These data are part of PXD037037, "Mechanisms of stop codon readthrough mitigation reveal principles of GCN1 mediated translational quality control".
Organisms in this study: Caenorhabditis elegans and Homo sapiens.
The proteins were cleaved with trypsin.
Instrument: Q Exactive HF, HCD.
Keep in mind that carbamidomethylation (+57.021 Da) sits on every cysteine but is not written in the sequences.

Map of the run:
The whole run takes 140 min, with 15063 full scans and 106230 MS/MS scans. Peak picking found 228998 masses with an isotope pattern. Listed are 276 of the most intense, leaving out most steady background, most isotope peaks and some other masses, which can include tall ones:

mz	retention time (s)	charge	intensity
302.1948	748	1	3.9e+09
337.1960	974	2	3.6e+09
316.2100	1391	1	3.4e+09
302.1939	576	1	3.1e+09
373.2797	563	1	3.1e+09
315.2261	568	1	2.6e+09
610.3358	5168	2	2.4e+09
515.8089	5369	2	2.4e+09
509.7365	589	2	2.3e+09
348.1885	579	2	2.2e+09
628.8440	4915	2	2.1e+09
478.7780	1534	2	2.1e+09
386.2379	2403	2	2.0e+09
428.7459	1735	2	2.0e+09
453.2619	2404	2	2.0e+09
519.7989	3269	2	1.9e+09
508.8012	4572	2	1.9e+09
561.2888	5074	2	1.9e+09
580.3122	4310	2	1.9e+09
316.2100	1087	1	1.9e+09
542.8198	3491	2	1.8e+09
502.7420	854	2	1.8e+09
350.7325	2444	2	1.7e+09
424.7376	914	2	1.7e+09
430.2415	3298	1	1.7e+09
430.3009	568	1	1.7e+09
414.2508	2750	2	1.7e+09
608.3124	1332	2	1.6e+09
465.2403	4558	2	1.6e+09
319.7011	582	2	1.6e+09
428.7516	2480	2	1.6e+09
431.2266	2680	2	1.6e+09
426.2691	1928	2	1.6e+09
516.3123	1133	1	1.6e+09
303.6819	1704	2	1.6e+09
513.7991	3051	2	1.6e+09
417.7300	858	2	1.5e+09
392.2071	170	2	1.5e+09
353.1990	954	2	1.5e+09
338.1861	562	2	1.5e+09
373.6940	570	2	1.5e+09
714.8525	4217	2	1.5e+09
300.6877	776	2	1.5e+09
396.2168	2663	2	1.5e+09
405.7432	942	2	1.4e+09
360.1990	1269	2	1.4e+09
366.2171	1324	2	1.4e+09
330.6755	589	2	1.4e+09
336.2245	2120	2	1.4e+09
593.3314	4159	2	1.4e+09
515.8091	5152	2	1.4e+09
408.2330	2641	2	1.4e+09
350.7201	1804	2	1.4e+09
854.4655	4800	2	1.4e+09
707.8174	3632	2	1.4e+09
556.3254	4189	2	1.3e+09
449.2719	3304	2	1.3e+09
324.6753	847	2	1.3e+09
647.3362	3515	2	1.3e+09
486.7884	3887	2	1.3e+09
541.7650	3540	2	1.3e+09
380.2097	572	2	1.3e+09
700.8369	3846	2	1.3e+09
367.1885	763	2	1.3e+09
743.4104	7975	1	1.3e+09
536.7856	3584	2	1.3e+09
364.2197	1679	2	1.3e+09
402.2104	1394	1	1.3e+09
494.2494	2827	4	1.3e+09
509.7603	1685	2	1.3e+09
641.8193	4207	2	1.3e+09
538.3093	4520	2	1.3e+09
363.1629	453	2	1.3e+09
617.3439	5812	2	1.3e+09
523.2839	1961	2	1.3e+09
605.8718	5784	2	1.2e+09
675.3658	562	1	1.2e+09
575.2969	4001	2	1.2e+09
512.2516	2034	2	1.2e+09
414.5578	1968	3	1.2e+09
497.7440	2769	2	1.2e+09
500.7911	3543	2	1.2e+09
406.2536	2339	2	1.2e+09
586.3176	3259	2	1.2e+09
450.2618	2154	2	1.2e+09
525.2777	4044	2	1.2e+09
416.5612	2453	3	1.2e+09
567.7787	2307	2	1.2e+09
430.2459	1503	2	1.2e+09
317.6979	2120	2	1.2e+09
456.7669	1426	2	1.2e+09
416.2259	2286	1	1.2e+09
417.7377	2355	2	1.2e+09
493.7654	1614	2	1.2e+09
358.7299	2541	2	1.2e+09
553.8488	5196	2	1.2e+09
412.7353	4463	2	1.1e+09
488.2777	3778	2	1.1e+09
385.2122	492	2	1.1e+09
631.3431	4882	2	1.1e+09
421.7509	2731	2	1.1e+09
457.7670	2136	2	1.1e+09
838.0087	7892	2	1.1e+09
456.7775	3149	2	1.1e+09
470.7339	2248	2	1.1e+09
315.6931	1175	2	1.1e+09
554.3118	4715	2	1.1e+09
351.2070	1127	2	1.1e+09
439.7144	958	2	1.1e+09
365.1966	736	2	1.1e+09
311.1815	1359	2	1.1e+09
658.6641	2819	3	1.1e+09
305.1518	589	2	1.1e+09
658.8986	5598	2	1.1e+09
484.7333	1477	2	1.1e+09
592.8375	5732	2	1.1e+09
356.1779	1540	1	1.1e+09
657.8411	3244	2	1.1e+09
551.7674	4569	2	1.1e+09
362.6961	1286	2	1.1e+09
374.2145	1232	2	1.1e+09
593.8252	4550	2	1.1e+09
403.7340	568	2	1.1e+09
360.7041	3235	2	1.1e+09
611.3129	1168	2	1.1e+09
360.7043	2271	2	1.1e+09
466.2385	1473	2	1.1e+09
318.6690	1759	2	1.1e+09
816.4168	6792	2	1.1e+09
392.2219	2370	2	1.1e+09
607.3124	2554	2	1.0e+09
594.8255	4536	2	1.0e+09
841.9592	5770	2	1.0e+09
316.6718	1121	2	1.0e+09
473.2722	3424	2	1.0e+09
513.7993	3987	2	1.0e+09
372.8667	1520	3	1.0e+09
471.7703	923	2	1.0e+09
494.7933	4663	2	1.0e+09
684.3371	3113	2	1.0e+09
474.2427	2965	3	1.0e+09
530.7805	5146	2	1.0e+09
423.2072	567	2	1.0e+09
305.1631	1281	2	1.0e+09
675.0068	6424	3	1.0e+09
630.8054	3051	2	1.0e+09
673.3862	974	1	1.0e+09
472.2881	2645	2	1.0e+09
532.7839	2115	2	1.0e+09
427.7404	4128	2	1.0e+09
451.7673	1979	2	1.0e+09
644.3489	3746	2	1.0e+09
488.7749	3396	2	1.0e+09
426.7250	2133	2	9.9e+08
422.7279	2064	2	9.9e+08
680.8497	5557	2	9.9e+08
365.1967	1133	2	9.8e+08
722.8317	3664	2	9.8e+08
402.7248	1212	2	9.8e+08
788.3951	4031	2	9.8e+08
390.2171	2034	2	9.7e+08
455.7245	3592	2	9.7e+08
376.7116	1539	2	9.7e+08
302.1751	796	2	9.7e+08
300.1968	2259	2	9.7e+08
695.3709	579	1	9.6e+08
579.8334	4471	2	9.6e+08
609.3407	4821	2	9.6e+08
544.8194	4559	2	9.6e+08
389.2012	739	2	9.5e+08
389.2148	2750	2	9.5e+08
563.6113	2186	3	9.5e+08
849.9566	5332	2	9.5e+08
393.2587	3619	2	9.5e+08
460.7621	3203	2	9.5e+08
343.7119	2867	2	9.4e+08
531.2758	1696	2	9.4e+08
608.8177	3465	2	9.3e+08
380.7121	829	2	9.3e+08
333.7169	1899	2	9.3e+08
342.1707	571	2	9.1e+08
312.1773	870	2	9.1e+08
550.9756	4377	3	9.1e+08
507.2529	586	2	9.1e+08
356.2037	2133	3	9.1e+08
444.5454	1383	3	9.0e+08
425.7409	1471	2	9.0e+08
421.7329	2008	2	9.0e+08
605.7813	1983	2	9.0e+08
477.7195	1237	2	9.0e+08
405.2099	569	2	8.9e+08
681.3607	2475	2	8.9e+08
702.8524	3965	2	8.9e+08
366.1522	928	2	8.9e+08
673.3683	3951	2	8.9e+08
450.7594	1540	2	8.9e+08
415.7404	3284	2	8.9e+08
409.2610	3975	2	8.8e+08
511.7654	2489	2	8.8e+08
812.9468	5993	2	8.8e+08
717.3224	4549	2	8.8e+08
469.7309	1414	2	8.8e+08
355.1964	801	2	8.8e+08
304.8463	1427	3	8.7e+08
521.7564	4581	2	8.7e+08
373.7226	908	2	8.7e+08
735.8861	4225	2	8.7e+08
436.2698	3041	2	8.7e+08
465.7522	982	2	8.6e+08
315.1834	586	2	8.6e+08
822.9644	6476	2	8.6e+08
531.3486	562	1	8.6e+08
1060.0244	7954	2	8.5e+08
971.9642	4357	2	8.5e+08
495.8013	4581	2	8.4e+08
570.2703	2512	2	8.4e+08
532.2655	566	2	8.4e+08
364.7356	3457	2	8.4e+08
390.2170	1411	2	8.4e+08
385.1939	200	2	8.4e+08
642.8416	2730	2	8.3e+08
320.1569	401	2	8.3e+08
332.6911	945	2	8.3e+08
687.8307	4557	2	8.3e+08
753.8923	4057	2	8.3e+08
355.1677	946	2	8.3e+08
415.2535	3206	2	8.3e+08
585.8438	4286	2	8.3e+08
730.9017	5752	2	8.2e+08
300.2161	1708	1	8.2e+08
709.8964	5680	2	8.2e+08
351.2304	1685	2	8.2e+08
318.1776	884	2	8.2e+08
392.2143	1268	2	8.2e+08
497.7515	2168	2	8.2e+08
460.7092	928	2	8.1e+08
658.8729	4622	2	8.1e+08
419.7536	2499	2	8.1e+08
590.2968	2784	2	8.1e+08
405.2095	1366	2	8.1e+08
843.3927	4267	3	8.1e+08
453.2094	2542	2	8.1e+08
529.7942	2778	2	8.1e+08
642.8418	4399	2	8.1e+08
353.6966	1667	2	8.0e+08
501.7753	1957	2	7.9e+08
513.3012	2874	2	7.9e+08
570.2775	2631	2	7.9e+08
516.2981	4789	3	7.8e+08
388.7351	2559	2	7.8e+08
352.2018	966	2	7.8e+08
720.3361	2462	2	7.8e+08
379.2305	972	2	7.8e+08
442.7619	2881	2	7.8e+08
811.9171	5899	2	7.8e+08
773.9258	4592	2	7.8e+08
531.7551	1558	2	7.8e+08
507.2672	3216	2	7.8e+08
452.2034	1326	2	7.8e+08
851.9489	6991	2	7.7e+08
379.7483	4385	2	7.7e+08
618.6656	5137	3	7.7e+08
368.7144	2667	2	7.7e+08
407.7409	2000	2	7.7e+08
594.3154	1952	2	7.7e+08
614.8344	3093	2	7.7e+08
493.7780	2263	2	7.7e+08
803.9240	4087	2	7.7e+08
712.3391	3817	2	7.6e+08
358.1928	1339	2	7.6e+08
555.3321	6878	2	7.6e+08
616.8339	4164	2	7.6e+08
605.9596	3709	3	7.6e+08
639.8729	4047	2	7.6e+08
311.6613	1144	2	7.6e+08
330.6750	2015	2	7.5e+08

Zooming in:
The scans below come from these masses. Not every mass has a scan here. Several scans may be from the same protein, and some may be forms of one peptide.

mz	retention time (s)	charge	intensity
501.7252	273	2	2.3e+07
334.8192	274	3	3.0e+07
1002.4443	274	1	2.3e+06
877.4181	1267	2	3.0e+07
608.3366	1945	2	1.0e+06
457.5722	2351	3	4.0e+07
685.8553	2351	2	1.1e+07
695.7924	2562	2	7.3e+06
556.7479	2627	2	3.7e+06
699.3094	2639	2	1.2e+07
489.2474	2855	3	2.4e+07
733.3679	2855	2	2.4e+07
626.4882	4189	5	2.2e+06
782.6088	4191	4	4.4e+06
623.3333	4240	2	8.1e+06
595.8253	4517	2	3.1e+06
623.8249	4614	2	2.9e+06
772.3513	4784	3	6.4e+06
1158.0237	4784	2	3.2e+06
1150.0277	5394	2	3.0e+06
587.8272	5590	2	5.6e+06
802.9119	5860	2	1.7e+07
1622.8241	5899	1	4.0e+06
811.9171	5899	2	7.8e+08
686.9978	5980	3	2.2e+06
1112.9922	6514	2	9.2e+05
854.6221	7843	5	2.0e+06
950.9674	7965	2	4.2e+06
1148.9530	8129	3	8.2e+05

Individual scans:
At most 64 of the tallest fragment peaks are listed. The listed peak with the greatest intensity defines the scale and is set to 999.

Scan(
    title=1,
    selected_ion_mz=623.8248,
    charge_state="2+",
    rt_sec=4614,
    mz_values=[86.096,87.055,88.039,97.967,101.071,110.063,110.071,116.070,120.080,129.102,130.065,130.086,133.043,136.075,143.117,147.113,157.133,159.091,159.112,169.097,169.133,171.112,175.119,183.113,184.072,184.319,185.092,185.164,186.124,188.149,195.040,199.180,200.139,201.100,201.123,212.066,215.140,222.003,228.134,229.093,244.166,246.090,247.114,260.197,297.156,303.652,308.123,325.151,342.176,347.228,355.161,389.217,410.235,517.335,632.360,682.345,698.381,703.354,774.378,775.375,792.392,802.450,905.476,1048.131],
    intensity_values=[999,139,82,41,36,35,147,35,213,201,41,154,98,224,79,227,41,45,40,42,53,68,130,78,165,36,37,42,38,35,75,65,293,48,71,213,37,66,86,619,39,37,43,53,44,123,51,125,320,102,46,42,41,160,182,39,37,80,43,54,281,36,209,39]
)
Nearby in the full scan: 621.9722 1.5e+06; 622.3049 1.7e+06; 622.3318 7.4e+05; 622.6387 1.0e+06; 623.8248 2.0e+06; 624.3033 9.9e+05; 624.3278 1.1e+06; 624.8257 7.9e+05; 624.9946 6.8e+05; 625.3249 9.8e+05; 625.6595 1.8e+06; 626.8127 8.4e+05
Potential peptides:
1) NNLLCN[Deamidated]GLSLK (prob. 0.99)
Protein: Exonuclease 3'-5' domain-containing protein 2 (EXD2, Q9NVH0, Homo sapiens)
Peak identities:
147.113  y1
260.197  y2
347.228  y3
517.335  y5
632.360  y6
792.392  y7
905.476  y8
229.093  b2
342.176  b3
129.102  y1-18
130.086  y1-17
774.378  y7-18
212.066  b2-17
325.151  b3-17
87.055  a1
201.100  a2
143.117  int GL-28
171.112  int GL
183.113  int LS-18
200.139  int NL-28
201.123  int LS
228.134  int NL
86.096  imm L/I
133.043  imm C(cam)

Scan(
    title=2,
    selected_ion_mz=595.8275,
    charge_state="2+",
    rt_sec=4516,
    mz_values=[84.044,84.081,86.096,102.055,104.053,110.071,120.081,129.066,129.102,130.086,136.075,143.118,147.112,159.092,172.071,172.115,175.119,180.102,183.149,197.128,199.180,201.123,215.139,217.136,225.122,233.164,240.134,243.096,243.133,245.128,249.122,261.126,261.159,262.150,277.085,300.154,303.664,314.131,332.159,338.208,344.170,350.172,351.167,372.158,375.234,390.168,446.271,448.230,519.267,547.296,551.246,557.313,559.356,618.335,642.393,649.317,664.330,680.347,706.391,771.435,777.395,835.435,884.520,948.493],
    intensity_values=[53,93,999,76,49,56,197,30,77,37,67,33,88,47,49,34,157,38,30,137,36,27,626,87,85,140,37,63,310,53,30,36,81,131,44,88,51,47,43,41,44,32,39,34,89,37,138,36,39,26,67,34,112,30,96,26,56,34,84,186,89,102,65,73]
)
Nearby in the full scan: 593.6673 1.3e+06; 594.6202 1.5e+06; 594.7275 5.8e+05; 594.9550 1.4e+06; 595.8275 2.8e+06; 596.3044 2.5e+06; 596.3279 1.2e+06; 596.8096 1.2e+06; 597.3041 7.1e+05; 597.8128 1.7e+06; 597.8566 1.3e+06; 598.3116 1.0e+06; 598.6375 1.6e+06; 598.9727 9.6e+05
Potential peptides:
1) ELIEM[Oxidation]LAISR (prob. 0.99)
Protein: Mediator of RNA polymerase II transcription subunit 4 (MED4, Q9NPJ6, Homo sapiens)
Peak identities:
175.119  y1
262.150  y2
375.234  y3
446.271  y4
559.356  y5
706.391  y6
835.435  y7
243.133  b2
642.393  y6-64
771.435  y7-64
884.520  y8-64
225.122  b2-18
338.208  b3-18
102.055  a1
215.139  a2
201.123  int IS
261.126  int M[Oxidation]L
277.085  int EM[Oxidation]
372.158  int IEM[Oxidation]-18
390.168  int IEM[Oxidation]
84.044  imm E-18
86.096  imm L/I
104.053  imm M

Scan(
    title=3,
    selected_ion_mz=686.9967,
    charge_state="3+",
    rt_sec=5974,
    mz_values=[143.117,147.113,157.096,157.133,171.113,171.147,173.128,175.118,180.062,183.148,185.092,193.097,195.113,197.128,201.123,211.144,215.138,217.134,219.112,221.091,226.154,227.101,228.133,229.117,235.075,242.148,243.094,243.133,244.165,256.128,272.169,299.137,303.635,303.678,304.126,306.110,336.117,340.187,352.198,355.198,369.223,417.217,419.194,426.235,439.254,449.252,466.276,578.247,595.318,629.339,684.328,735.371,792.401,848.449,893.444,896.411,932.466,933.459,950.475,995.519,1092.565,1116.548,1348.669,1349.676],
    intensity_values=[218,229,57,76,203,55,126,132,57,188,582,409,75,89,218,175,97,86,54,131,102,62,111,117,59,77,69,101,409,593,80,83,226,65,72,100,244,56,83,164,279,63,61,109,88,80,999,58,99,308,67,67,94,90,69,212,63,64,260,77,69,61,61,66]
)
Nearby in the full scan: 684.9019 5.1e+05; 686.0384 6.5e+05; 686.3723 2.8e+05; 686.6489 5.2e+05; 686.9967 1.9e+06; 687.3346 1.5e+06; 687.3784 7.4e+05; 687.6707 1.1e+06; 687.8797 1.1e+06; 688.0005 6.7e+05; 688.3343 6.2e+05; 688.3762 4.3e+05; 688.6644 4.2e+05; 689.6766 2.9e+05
Potential peptides:
1) GYDLELSM[Oxidation]ALGTYYPPPR (prob. 0.99)
Protein: Helicase MOV-10 (MOV10, Q9HCE1, Homo sapiens)
Peak identities:
175.118  y1
272.169  y2
369.223  y3
466.276  y4
629.339  y5
792.401  y6
893.444  y7
950.475  y8
221.091  b2
336.117  b3
578.247  b5
352.198  y3-17
449.252  y4-17
932.466  y8-18
193.097  a2
242.148  int ALG
306.110  int SM[Oxidation]A
419.194  int LSM[Oxidation]A

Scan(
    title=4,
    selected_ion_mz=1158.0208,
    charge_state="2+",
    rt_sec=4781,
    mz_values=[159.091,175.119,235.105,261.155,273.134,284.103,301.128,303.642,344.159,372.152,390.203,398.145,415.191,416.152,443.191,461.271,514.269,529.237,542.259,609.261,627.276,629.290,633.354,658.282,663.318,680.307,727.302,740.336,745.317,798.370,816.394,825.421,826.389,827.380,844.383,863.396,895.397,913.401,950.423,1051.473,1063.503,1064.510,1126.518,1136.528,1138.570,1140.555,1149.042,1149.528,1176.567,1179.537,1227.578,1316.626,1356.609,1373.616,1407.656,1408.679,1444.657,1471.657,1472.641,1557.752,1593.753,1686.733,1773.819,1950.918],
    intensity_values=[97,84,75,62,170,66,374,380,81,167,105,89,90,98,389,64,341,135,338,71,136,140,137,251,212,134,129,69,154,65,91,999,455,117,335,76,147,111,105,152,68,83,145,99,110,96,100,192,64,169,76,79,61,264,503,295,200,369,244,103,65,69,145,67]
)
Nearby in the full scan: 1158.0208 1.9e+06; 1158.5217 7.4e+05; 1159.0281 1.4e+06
Potential peptides:
1) HYDLESVPM[Oxidation]TWDPVDQNPR (prob. 0.99)
Protein: Helicase MOV-10 (MOV10, Q9HCE1, Homo sapiens)
Peak identities:
175.119  y1
514.269  y4
629.290  y5
825.421  y7
1126.518  y9
1227.578  y10
1471.657  y12
301.128  b2
416.152  b3
529.237  b4
658.282  b5
745.317  b6
844.383  b7
1686.733  b14
1356.609  y11-18
1407.656  y12-64
1593.753  y14-64
1950.918  y17-64
398.145  b3-18
727.302  b6-18
826.389  b7-18
1472.641  b12-18
273.134  a2
1149.528  prec-17^2+
159.091  imm W

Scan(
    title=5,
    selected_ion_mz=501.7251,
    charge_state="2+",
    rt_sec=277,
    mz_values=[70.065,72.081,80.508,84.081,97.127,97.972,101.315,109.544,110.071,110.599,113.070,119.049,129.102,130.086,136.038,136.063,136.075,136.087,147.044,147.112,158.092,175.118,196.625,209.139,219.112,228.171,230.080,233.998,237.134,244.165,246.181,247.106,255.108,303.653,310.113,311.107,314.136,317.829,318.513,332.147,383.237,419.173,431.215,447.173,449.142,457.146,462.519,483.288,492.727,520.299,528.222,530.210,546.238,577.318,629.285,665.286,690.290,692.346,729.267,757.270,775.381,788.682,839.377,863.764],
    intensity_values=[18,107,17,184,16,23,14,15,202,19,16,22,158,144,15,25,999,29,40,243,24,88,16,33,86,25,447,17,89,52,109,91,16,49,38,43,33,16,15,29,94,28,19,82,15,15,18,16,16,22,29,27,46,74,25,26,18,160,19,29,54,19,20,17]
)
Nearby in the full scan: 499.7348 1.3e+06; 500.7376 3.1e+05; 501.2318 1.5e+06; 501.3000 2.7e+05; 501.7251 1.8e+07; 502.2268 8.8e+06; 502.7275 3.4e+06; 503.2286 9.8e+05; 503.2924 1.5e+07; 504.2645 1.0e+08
Potential peptides:
1) YM[Oxidation]DGHHVK (prob. 0.99)
Protein: Mitochondrial import inner membrane translocase subunit TIM50 (TIMM50, Q3ZCQ8, Homo sapiens)
Peak identities:
147.112  y1
246.181  y2
383.237  y3
520.299  y4
577.318  y5
692.346  y6
839.377  y7
311.107  b2
757.270  b6
129.102  y1-18
130.086  y1-17
228.171  y2-18
775.381  y7-64
247.106  b2-64
209.139  int HV-28
237.134  int HV
310.113  int DGH
332.147  int GHH
431.215  int GHHV
447.173  int DGHH
457.146  int M[Oxidation]DGH
72.081  imm V
84.081  imm K-17
110.071  imm H
136.075  imm Y

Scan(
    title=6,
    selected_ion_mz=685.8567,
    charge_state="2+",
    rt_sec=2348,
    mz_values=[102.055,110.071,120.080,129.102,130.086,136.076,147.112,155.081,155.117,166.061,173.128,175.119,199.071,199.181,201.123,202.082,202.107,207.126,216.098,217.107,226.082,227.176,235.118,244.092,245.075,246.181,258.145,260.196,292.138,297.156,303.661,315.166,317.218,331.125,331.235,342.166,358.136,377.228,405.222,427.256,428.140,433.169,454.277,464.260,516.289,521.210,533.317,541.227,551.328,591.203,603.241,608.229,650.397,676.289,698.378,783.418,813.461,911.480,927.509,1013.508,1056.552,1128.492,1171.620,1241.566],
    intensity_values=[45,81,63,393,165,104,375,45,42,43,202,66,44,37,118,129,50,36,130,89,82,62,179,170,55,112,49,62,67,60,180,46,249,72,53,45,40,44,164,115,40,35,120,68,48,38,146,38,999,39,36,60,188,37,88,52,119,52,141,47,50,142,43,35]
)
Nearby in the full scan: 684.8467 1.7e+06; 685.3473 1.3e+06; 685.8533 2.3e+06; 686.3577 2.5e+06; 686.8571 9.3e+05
Potential peptides:
1) ISNENYVPHGLK (prob. 0.99)
Protein: Exonuclease 3'-5' domain-containing protein 2 (EXD2, Q9NVH0, Homo sapiens)
Peak identities:
147.112  y1
260.196  y2
317.218  y3
454.277  y4
551.328  y5
650.397  y6
813.461  y7
927.509  y8
464.260  y8^2+
1056.552  y9
201.123  b2
315.166  b3
129.102  y1-18
130.086  y1-17
297.156  b3-18
541.227  b5-17
173.128  a2
202.082  int SN
207.126  int PH-28
216.098  int NE-28
226.082  int NE-18
235.118  int PH
244.092  int NE
292.138  int PHG
331.125  int SNE
358.136  int NEN
405.222  int PHGL
102.055  imm E
110.071  imm H
136.076  imm Y

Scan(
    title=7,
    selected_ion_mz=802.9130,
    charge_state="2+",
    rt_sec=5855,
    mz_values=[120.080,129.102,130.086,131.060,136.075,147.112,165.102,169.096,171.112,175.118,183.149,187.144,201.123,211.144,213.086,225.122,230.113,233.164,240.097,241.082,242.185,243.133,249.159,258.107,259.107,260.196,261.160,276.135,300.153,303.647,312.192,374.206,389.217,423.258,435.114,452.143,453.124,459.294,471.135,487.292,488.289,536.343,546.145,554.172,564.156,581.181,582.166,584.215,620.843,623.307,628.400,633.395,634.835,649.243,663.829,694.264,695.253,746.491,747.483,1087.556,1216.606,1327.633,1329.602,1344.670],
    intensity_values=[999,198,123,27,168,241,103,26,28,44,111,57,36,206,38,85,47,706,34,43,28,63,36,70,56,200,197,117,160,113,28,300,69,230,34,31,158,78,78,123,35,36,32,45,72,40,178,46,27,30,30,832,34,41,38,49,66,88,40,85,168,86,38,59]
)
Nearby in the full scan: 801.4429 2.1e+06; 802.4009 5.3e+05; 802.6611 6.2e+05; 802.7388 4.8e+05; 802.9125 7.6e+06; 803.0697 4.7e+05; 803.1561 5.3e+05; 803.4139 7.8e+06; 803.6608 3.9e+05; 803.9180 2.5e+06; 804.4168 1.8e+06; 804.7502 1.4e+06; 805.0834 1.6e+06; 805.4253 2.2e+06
Potential peptides:
1) LFQED[Dehydrated]DEIPLYLK (prob. 0.40)
2) LFQEDD[Dehydrated]EIPLYLK (prob. 0.40)
3) LFQEDDE[Dehydrated]IPLYLK (prob. 0.05)
The doubt is over which residue is modified.
Protein: Cytochrome c oxidase subunit 7A2, mitochondrial (COX7A2, P14406, Homo sapiens)
Peak identities for the leading candidate:
147.112  y1
260.196  y2
423.258  y3
536.343  y4
633.395  y5
1087.556  y9
1216.606  y10
1344.670  y11
261.160  b2
389.217  b3
129.102  y1-18
130.086  y1-17
242.185  y2-18
663.829  y11-18^2+
233.164  a2
183.149  int IP-28
211.144  int IP
225.122  int EI-18
230.113  int QE-28
240.097  int QE-18
243.133  int EI
258.107  int QE
276.135  int FQ
374.206  int PLY
471.135  int ED[Dehydrated]DE
487.292  int IPLY
120.080  imm F
136.075  imm Y

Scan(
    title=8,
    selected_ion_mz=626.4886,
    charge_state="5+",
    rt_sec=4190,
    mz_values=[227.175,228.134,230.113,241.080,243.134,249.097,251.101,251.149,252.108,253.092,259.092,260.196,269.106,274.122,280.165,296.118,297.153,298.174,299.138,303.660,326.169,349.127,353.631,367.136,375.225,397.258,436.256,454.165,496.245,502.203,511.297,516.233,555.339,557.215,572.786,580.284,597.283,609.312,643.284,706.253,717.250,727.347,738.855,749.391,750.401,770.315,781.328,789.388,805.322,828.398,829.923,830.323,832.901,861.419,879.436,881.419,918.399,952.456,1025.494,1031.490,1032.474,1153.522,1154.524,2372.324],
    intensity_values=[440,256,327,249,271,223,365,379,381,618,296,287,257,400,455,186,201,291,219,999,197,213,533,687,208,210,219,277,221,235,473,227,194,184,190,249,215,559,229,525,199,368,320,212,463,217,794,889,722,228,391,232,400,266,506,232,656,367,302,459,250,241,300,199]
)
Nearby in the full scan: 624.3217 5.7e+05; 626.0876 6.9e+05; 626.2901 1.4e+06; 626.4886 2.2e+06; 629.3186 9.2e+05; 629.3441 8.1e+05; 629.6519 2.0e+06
Potential peptides:
1) DHNSHDVLLLCTSCHAISNYYDNHLK picked at isotope +2 (prob. 0.98)
Protein: Exonuclease 3'-5' domain-containing protein 2 (EXD2, Q9NVH0, Homo sapiens)
Peak identities:
260.196  y2
397.258  y3
511.297  y4
789.388  y6
952.456  y7
1153.522  y9
253.092  b2
367.136  b3
454.165  b4
296.118  b5^2+
706.253  b6
353.631  b6^2+
805.322  b7
918.399  b8
1031.490  b9
572.786  b10^2+
349.127  b3-18
1154.524  y9 isotope

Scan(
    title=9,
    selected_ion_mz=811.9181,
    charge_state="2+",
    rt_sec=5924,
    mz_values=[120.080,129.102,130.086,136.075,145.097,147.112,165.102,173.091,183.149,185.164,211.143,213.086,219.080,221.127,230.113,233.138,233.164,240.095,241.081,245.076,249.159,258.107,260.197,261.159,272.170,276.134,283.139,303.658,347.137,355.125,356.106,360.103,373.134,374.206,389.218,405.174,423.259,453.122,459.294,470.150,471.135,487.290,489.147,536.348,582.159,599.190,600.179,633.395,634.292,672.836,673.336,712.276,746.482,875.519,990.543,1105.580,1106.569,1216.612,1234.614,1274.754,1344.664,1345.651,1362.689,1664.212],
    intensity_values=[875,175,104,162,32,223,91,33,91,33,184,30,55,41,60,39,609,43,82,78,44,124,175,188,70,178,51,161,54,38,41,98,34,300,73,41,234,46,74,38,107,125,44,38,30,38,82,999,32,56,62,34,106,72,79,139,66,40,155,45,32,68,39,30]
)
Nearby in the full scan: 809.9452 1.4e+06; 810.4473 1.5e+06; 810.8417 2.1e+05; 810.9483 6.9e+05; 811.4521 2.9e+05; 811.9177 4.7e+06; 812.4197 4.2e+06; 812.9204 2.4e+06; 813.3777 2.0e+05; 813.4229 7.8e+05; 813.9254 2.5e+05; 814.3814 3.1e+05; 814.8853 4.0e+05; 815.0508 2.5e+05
Potential peptides:
1) LFQEDDEIPLYLK (prob. 0.99)
Protein: Cytochrome c oxidase subunit 7A2, mitochondrial (COX7A2, P14406, Homo sapiens)
Peak identities:
147.112  y1
260.197  y2
423.259  y3
536.348  y4
633.395  y5
746.482  y6
875.519  y7
990.543  y8
1105.580  y9
1234.614  y10
1362.689  y11
261.159  b2
389.218  b3
129.102  y1-18
130.086  y1-17
1216.612  y10-18
1344.664  y11-18
672.836  y11-18^2+
673.336  y11-17^2+
1345.651  b11-18
233.164  a2
183.149  int IP-28
211.143  int IP
230.113  int QE-28
240.095  int QE-18
245.076  int ED
258.107  int QE
276.134  int FQ
355.125  int QED-18
360.103  int EDD
373.134  int QED
374.206  int PLY
405.174  int FQE
487.290  int IPLY
489.147  int EDDE
120.080  imm F
136.075  imm Y

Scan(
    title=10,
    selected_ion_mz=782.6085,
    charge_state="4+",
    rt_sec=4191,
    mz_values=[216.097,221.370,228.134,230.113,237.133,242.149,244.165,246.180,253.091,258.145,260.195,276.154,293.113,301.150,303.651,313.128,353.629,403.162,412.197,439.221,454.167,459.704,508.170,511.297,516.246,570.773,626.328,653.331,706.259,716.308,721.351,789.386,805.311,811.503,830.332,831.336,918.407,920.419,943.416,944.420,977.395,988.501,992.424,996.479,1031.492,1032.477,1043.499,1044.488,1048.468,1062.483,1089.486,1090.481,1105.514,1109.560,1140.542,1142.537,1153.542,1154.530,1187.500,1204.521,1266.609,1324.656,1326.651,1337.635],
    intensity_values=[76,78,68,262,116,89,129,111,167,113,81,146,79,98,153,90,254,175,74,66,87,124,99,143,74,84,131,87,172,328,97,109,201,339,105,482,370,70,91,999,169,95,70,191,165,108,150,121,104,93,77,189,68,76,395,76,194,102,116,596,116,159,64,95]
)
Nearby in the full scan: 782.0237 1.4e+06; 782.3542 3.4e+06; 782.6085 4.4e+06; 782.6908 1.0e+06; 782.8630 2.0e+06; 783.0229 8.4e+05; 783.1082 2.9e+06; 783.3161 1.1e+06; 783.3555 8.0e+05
Potential peptides:
1) DHNSHDVLLLCTSCHAISNYYDNHLK picked at isotope +1 (prob. 0.99)
Protein: Exonuclease 3'-5' domain-containing protein 2 (EXD2, Q9NVH0, Homo sapiens)
Peak identities:
260.195  y2
511.297  y4
626.328  y5
789.386  y6
1153.542  y9
1266.609  y10
1337.635  y11
1048.468  y17^2+
253.091  b2
454.167  b4
706.259  b6
353.629  b6^2+
805.311  b7
403.162  b7^2+
918.407  b8
459.704  b8^2+
1031.492  b9
516.246  b9^2+

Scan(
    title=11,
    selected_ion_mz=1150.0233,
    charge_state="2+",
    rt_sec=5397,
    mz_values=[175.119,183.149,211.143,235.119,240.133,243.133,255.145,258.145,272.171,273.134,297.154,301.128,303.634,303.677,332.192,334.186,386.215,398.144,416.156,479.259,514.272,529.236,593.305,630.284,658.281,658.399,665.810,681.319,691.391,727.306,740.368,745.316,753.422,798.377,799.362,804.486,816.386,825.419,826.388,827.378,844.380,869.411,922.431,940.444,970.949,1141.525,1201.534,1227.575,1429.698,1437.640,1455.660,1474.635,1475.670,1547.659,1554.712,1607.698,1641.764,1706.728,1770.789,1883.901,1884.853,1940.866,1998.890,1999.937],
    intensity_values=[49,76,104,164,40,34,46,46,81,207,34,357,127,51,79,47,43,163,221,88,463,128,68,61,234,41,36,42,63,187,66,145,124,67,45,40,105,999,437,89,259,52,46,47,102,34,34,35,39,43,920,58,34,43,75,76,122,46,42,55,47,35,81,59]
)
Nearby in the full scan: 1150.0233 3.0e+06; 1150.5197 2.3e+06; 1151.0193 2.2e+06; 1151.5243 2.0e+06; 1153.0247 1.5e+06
Relative to scan 4, the neutral mass is about 15.99 Da lighter. Recurring here: that scan's b4, b5, b6, b7, y1, y4, y7 and y10. Shifted by that mass: scan 4's y12 to 1455.660.
Potential peptides:
1) HYDLESVPMTWDPVDQNPR (prob. 0.99)
Protein: Helicase MOV-10 (MOV10, Q9HCE1, Homo sapiens)
Peak identities:
175.119  y1
272.171  y2
386.215  y3
514.272  y4
825.419  y7
940.444  y8
1227.575  y10
1455.660  y12
1554.712  y13
1641.764  y14
1770.789  y15
1883.901  y16
1998.890  y17
301.128  b2
416.156  b3
529.236  b4
658.281  b5
745.316  b6
844.380  b7
1474.635  b12
255.145  y2-17
922.431  y8-18
1437.640  y12-18
398.144  b3-18
727.306  b6-18
273.134  a2
630.284  a5
816.386  a7
1141.525  prec-17^2+
243.133  int LE

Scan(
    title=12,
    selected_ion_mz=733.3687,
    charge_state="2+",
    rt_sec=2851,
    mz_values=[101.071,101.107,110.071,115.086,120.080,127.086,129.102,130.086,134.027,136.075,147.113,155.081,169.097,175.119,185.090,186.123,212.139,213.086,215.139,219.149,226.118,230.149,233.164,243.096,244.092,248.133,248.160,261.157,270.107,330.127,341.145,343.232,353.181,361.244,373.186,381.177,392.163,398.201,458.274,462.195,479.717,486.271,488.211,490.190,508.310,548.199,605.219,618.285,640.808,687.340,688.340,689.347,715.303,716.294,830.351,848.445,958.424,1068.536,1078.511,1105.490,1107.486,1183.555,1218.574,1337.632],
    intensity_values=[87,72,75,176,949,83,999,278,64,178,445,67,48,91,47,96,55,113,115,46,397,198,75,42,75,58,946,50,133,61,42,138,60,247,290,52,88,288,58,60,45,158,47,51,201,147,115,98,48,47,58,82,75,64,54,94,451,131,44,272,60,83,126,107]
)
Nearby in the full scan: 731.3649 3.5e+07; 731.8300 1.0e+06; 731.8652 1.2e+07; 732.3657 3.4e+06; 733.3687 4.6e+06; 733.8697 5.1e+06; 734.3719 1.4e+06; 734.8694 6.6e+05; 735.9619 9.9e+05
Potential peptides:
1) KGPDGYDPQFITK (prob. 0.99)
Protein: Helicase MOV-10 (MOV10, Q9HCE1, Homo sapiens)
Peak identities:
147.113  y1
248.160  y2
361.244  y3
508.310  y4
848.445  y7
1068.536  y9
1183.555  y10
640.808  y11^2+
1337.632  y12
186.123  b2
398.201  b4
618.285  b6
958.424  b9
479.717  b9^2+
1105.490  b10
1218.574  b11
129.102  y1-18
130.086  y1-17
230.149  y2-18
343.232  y3-18
169.097  b2-17
381.177  b4-17
715.303  b7-18
101.107  a1
127.086  int GP-28
155.081  int GP
185.090  int PD-28
213.086  int PD
215.139  int IT
226.118  int PQ
233.164  int FI-28
261.157  int FI
270.107  int GPD
341.145  int DPQ
373.186  int PQF
486.271  int PQFI
488.211  int DPQF
548.199  int PDGYD
101.071  imm Q
120.080  imm F
136.075  imm Y

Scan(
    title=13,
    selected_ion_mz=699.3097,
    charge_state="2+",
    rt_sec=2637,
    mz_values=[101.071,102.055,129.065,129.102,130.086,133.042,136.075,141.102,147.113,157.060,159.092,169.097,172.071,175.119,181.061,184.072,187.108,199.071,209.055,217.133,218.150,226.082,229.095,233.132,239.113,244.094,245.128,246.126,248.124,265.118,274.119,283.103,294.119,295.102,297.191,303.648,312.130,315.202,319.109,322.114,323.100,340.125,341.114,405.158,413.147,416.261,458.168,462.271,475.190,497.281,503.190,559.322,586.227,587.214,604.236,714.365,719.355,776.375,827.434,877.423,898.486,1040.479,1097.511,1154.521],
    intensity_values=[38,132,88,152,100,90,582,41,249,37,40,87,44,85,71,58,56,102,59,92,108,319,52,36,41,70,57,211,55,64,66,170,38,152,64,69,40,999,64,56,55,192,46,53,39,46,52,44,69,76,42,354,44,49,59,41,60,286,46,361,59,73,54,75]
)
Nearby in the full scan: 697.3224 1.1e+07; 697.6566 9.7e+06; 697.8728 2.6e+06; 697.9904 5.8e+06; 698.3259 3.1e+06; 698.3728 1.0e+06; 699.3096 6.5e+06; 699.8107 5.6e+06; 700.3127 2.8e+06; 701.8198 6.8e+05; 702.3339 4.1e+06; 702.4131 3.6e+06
Potential peptides:
1) ENGGYTGCPFPAK (prob. 0.99)
Protein: Helicase MOV-10 (MOV10, Q9HCE1, Homo sapiens)
Peak identities:
147.113  y1
218.150  y2
315.202  y3
462.271  y4
559.322  y5
719.355  y6
776.375  y7
877.423  y8
1040.479  y9
1097.511  y10
1154.521  y11
244.094  b2
129.102  y1-18
130.086  y1-17
297.191  y3-18
226.082  b2-18
283.103  b3-18
340.125  b4-18
503.190  b5-18
604.236  b6-18
102.055  a1
141.102  int PA-28
169.097  int PA
172.071  int NG
217.133  int PF-28
229.095  int NGG
245.128  int PF
265.118  int YT
319.109  int TGC
405.158  int CPF
133.042  imm C(cam)
136.075  imm Y

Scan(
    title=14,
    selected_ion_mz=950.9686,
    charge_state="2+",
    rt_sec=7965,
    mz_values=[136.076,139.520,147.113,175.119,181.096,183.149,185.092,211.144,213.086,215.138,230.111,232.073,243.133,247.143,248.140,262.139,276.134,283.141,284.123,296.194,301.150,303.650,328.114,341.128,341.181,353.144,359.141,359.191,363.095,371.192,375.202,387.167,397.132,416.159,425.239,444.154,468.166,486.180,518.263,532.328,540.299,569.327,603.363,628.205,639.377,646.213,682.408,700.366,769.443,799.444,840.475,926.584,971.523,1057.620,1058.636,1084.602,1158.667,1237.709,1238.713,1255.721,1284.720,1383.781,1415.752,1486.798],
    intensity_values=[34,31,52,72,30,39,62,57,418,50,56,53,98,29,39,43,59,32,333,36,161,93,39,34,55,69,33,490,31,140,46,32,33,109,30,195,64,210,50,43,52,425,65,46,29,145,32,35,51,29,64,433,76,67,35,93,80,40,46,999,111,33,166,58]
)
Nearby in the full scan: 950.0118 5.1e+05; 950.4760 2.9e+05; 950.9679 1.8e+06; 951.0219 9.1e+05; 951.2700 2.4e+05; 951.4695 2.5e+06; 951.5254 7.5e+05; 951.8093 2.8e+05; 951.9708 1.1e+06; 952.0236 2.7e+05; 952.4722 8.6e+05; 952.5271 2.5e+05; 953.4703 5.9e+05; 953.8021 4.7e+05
Potential peptides:
1) SDPDACPTMPLLAMLLR (prob. 0.99)
Protein: Gem-associated protein 4 (GEMIN4, P57678, Homo sapiens)
Peak identities:
175.119  y1
532.328  y4
603.363  y5
926.584  y8
1057.620  y9
1158.667  y10
1255.721  y11
1415.752  y12
1486.798  y13
486.180  b5
646.213  b6
1237.709  y11-18
397.132  b4-18
468.166  b5-18
628.205  b6-18
284.123  int PDA
328.114  int DPD
444.154  int PDAC
1238.713  y11-18 isotope

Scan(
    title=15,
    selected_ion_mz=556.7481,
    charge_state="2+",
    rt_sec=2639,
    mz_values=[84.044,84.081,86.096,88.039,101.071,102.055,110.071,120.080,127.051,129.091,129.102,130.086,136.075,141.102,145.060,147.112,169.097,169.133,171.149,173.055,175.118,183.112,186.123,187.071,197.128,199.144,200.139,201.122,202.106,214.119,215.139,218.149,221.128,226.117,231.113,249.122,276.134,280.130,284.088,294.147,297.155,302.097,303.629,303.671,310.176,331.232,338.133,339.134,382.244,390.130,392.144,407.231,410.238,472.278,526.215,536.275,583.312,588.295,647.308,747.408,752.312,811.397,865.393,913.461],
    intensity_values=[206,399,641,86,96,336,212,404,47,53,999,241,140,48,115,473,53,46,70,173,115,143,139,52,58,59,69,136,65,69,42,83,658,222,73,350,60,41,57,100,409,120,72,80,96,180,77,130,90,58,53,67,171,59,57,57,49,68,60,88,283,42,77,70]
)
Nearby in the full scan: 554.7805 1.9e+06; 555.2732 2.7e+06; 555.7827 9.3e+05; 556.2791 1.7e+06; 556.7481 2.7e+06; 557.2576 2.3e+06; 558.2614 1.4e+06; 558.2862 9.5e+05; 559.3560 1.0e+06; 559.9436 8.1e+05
Potential peptides:
1) DGEFQELM[Oxidation]K (prob. 0.99)
Protein: Mediator of RNA polymerase II transcription subunit 4 (MED4, Q9NPJ6, Homo sapiens)
Peak identities:
147.112  y1
294.147  y2
407.231  y3
536.275  y4
811.397  y6
173.055  b2
302.097  b3
129.102  y1-18
130.086  y1-17
276.134  y2-18
472.278  y4-64
647.308  y5-17
284.088  b3-18
88.039  a1
145.060  a2
84.044  imm E-18
84.081  imm K-17
86.096  imm L/I
101.071  imm Q
102.055  imm E
120.080  imm F

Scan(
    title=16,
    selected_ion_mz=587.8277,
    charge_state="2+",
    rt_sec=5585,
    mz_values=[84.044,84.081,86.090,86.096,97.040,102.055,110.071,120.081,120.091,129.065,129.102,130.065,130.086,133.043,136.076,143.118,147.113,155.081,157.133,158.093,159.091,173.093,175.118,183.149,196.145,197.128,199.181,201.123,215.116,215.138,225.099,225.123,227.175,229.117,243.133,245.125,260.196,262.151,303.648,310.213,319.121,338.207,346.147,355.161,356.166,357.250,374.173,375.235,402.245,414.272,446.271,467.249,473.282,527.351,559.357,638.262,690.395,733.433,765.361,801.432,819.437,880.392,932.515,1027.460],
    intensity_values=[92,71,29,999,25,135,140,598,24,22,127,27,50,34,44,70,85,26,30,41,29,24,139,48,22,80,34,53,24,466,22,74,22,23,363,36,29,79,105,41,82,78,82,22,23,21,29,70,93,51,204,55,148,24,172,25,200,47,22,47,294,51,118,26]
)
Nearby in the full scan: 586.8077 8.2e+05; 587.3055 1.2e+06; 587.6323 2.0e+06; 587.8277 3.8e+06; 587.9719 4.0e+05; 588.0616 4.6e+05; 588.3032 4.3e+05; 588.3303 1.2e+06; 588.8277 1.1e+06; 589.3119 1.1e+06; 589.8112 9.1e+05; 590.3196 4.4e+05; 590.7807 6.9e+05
Against scan 2, this peptide measures about 16.00 Da lighter. The peaks in common include that scan's b2, y1, y2, y3, y4 and y5. Moved by the same mass: that scan's y6 to 690.395, y7 to 819.437.
Potential peptides:
1) ELIEMLAISR (prob. 0.99)
Protein: Mediator of RNA polymerase II transcription subunit 4 (MED4, Q9NPJ6, Homo sapiens)
Peak identities:
175.118  y1
262.151  y2
375.235  y3
446.271  y4
559.357  y5
690.395  y6
819.437  y7
932.515  y8
243.133  b2
158.093  y1-17
245.125  y2-17
801.432  y7-18
225.123  b2-18
338.207  b3-18
467.249  b4-18
102.055  a1
215.138  a2
199.181  int LI-28
201.123  int IS
227.175  int LI
356.166  int IEM-18
374.173  int IEM
84.044  imm E-18
86.096  imm L/I

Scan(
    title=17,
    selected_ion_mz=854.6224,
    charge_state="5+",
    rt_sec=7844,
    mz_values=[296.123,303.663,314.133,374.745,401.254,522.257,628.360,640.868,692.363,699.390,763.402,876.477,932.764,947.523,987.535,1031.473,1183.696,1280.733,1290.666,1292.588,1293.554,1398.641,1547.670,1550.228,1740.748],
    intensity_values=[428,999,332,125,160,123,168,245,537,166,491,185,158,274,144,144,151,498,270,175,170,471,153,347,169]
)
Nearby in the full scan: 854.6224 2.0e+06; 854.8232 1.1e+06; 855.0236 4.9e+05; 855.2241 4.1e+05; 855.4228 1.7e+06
Potential peptides:
1) LVSAQFPIDHFTHIFIDEAGHCMEPESLVAIAGLM[Oxidation]EVK picked at isotope +1 (prob. 0.60)
Protein: Helicase MOV-10 (MOV10, Q9HCE1, Homo sapiens), if the peptide is right
Peak identities:
522.257  y4
692.363  y6
763.402  y7
876.477  y8
947.523  y9
1398.641  b24^2+
932.764  b24^3+
628.360  y6-64
296.123  int PES-18
314.133  int PES

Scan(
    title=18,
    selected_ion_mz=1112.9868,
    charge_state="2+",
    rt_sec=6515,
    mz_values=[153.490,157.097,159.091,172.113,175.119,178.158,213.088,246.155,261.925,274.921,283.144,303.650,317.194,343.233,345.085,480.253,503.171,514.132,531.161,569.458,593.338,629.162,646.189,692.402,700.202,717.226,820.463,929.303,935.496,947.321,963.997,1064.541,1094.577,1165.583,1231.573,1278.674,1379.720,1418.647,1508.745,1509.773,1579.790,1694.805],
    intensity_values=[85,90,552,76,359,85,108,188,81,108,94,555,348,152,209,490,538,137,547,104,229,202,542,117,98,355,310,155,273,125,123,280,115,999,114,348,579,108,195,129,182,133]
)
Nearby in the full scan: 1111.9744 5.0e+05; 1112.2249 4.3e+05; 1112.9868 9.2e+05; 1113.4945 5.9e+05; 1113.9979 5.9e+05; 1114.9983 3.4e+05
Potential peptides:
1) CSN[Ammonia-loss]WDAETLTEDQVIYAAR (prob. 0.70)
Protein: Exonuclease 3'-5' domain-containing protein 2 (EXD2, Q9NVH0, Homo sapiens), if the peptide is right
Peak identities:
175.119  y1
246.155  y2
317.194  y3
480.253  y4
593.338  y5
692.402  y6
820.463  y7
935.496  y8
1064.541  y9
1165.583  y10
1278.674  y11
1379.720  y12
1508.745  y13
1579.790  y14
1694.805  y15
345.085  b3
531.161  b4
646.189  b5
717.226  b6
947.321  b8
514.132  b4-17
629.162  b5-17
700.202  b6-17
929.303  b8-18
503.171  a4
159.091  imm W

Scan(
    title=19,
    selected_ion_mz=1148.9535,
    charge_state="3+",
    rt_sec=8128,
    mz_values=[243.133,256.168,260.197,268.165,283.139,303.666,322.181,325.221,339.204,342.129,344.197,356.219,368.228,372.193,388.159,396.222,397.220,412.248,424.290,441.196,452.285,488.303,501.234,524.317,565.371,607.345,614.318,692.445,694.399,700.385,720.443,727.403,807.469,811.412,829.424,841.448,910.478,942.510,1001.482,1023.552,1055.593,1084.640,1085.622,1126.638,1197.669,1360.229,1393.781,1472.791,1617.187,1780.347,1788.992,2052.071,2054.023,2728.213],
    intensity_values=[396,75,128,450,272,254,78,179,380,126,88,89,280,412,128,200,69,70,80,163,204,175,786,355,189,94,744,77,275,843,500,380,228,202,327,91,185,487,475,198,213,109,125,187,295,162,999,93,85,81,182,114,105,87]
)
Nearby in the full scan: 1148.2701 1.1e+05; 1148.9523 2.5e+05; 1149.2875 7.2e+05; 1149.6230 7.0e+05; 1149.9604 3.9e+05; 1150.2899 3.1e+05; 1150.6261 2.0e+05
Potential peptides:
1) [Gln->pyro-Glu]-QFLELLNCLMSPVKPQGIPVAALLEPDEVLK (prob. 0.99)
Protein: Gem-associated protein 4 (GEMIN4, P57678, Homo sapiens)
Peak identities:
260.197  y2
488.303  y4
700.385  y6
829.424  y7
942.510  y8
1055.593  y9
1126.638  y10
1197.669  y11
1393.781  y13
1788.992  y17
1472.791  y27^2+
372.193  b3
501.234  b4
614.318  b5
727.403  b6
841.448  b7
1001.482  b8
2052.071  b18
811.412  y7-18
344.197  a3
243.133  int LE
256.168  int AAL
268.165  int GIP
283.139  int PQG
325.221  int PVK
339.204  int PVAA
342.129  int EPD
356.219  int LEL
396.222  int PQGI
441.196  int PDEV
452.285  int PVAAL
565.371  int PVAALL

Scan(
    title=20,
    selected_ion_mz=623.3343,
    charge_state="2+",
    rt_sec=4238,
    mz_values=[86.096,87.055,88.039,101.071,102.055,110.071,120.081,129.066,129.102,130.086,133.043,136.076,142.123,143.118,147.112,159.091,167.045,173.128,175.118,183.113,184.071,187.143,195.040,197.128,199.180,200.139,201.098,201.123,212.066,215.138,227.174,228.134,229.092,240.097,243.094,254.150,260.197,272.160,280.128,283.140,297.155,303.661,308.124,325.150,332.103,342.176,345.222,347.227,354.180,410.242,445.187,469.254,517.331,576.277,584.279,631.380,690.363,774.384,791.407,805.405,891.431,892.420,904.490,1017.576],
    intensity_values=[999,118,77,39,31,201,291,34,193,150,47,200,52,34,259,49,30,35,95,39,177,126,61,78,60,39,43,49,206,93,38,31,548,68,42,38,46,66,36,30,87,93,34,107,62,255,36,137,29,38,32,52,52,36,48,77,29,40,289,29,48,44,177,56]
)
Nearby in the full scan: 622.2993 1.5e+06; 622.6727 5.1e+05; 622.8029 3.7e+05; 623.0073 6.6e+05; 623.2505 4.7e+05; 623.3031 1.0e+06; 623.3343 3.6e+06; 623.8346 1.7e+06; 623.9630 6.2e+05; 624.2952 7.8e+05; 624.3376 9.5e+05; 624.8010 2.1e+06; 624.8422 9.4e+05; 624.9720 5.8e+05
Against scan 1, this peptide measures about 0.98 Da lighter. The peaks in common include scan 1's b2, b3, y1, y2, y3 and y5. Shifted by that mass: that scan's y6 to 631.380, y7 to 791.407, y8 to 904.490.
Potential peptides:
1) NNLLCNGLSLK (prob. 0.99)
Protein: Exonuclease 3'-5' domain-containing protein 2 (EXD2, Q9NVH0, Homo sapiens)
Peak identities:
147.112  y1
260.197  y2
347.227  y3
517.331  y5
631.380  y6
791.407  y7
904.490  y8
1017.576  y9
229.092  b2
342.176  b3
129.102  y1-18
130.086  y1-17
774.384  y7-17
212.066  b2-17
325.150  b3-17
87.055  a1
201.098  a2
173.128  int LS-28
183.113  int LS-18
199.180  int LL-28
200.139  int NL-28
201.123  int LS
227.174  int LL
228.134  int NL
332.103  int CNG
445.187  int LCNG
86.096  imm L/I
133.043  imm C(cam)

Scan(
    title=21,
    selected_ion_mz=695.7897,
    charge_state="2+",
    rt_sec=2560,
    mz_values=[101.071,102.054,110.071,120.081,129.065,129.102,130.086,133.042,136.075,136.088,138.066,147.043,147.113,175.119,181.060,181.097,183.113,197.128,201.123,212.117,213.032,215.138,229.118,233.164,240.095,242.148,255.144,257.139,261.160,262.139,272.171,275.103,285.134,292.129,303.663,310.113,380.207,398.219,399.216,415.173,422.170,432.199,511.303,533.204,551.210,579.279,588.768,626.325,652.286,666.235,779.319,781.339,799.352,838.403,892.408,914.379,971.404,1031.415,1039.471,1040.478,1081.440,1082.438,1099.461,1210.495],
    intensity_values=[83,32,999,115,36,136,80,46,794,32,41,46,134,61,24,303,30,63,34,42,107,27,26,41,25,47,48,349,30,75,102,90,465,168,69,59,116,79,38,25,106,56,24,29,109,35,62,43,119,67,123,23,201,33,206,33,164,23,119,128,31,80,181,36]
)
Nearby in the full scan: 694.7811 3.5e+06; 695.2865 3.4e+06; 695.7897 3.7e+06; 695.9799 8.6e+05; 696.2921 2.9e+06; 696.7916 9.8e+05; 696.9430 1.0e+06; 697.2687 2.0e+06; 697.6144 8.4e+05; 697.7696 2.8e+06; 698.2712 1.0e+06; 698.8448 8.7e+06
Potential peptides:
1) YQQGDFGYCPR (prob. 0.90)
Protein: Casein kinase II subunit beta (CSNK2B, P67870, Homo sapiens)
Peak identities:
175.119  y1
272.171  y2
432.199  y3
652.286  y5
799.352  y6
914.379  y7
971.404  y8
1099.461  y9
292.129  b2
255.144  y2-17
415.173  y3-17
1081.440  y9-18
1082.438  y9-17
1210.495  y10-17
275.103  b2-17
101.071  imm Q
120.081  imm F
133.042  imm C(cam)
136.075  imm Y

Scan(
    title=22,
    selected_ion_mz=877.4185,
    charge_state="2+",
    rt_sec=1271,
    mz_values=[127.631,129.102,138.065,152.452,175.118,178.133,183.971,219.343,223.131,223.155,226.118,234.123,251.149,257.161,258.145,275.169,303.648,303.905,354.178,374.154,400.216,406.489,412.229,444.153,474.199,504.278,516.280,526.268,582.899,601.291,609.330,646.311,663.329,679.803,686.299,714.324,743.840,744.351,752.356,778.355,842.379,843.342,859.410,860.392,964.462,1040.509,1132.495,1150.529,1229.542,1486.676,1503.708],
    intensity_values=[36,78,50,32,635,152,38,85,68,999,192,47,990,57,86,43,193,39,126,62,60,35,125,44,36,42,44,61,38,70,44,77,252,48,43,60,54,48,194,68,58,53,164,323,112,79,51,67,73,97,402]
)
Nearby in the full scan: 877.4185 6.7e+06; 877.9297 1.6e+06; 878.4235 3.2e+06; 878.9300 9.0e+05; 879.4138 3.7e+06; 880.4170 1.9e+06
Potential peptides:
1) HLPQQWSVDHNHQK (prob. 0.90)
Protein: Exonuclease 3'-5' domain-containing protein 2 (EXD2, Q9NVH0, Homo sapiens)
Peak identities:
275.169  y2
412.229  y3
526.268  y4
663.329  y5
778.355  y6
964.462  y8
1150.529  y9
1503.708  y12
752.356  y12^2+
251.149  b2
129.102  y1-18
257.161  y2-18
258.145  y2-17
646.311  y5-17
1486.676  y12-17
743.840  y12-17^2+
859.410  b7-18
860.392  b7-17
223.155  a2
226.118  int PQ
354.178  int PQQ

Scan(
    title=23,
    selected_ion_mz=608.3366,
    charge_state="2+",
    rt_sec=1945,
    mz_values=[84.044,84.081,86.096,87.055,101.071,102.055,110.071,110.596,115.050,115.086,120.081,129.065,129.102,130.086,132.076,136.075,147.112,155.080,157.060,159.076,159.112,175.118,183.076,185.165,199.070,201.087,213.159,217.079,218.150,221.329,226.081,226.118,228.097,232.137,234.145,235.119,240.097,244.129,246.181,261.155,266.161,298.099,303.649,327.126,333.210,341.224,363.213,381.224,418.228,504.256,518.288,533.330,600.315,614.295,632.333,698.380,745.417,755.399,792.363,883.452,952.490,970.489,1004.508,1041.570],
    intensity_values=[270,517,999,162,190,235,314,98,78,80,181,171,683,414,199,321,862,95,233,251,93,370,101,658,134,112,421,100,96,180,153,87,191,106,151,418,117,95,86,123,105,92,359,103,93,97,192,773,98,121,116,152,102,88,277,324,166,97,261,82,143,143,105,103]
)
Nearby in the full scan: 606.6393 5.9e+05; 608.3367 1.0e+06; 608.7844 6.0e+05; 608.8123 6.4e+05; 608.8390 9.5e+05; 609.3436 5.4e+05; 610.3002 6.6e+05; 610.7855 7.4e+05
Potential peptides:
1) RALELDGQSVK (prob. 0.99)
Protein: E3 ubiquitin-protein ligase CHIP (STUB1, Q9UNE7, Homo sapiens)
Peak identities:
147.112  y1
246.181  y2
333.210  y3
518.288  y5
341.224  b3
698.380  b6
755.399  b7
883.452  b8
970.489  b9
129.102  y1-18
130.086  y1-17
1041.570  y10-18
952.490  b9-18
84.044  imm E-18
84.081  imm K-17
86.096  imm L/I
101.071  imm Q
102.055  imm E

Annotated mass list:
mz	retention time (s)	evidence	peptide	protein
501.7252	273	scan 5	YM[Oxidation]DGHHVK	TIMM50
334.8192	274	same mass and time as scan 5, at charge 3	YM[Oxidation]DGHHVK	TIMM50
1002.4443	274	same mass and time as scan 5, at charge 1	YM[Oxidation]DGHHVK	TIMM50
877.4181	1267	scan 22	HLPQQWSVDHNHQK	EXD2
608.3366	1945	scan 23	RALELDGQSVK	STUB1
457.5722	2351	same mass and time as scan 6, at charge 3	ISNENYVPHGLK	EXD2
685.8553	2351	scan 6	ISNENYVPHGLK	EXD2
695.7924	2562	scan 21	YQQGDFGYCPR	CSNK2B
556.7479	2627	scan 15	DGEFQELM[Oxidation]K	MED4
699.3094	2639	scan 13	ENGGYTGCPFPAK	MOV10
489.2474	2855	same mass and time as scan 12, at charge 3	KGPDGYDPQFITK	MOV10
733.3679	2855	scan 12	KGPDGYDPQFITK	MOV10
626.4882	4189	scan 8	DHNSHDVLLLCTSCHAISNYYDNHLK picked at isotope +2	EXD2
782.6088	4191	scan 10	DHNSHDVLLLCTSCHAISNYYDNHLK picked at isotope +1	EXD2
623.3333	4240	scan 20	NNLLCNGLSLK	EXD2
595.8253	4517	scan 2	ELIEM[Oxidation]LAISR	MED4
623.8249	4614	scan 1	NNLLCN[Deamidated]GLSLK	EXD2
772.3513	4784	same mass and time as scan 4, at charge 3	HYDLESVPM[Oxidation]TWDPVDQNPR	MOV10
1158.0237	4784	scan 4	HYDLESVPM[Oxidation]TWDPVDQNPR	MOV10
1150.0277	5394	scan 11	HYDLESVPMTWDPVDQNPR	MOV10
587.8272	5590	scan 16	ELIEMLAISR	MED4
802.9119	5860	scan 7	LFQED[Dehydrated]DEIPLYLK (site uncertain)	COX7A2
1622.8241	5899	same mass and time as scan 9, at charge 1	LFQEDDEIPLYLK	COX7A2
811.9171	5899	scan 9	LFQEDDEIPLYLK	COX7A2
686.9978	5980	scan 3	GYDLELSM[Oxidation]ALGTYYPPPR	MOV10
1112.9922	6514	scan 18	CSN[Ammonia-loss]WDAETLTEDQVIYAAR (uncertain)	EXD2, if the peptide is right
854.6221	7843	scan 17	LVSAQFPIDHFTHIFIDEAGHCMEPESLVAIAGLM[Oxidation]EVK picked at isotope +1 (uncertain)	MOV10, if the peptide is right
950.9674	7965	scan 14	SDPDACPTMPLLAMLLR	GEMIN4
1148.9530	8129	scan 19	[Gln->pyro-Glu]-QFLELLNCLMSPVKPQGIPVAALLEPDEVLK	GEMIN4

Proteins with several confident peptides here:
- Scans 1, 6, 8, 10, 20 and 22: 4 peptides of Exonuclease 3'-5' domain-containing protein 2 (EXD2, Q9NVH0, Homo sapiens). These scans cover residues 198-208, 449-474, 551-562 and 594-607 of its 621 residues. Scan 18 may belong here too.
- Scans 2, 15 and 16: 2 peptides of Mediator of RNA polymerase II transcription subunit 4 (MED4, Q9NPJ6, Homo sapiens). These scans cover residues 43-52 and 73-81 of its 270 residues.
- Scans 3, 4, 11, 12 and 13: 4 peptides of Helicase MOV-10 (MOV10, Q9HCE1, Homo sapiens). These scans cover residues 282-299, 357-375, 715-727 and 940-952 of its 1003 residues. Scan 17 may belong here too.
- Scans 14 and 19: 2 peptides of Gem-associated protein 4 (GEMIN4, P57678, Homo sapiens). These scans cover residues 205-221 and 623-653 of its 1058 residues.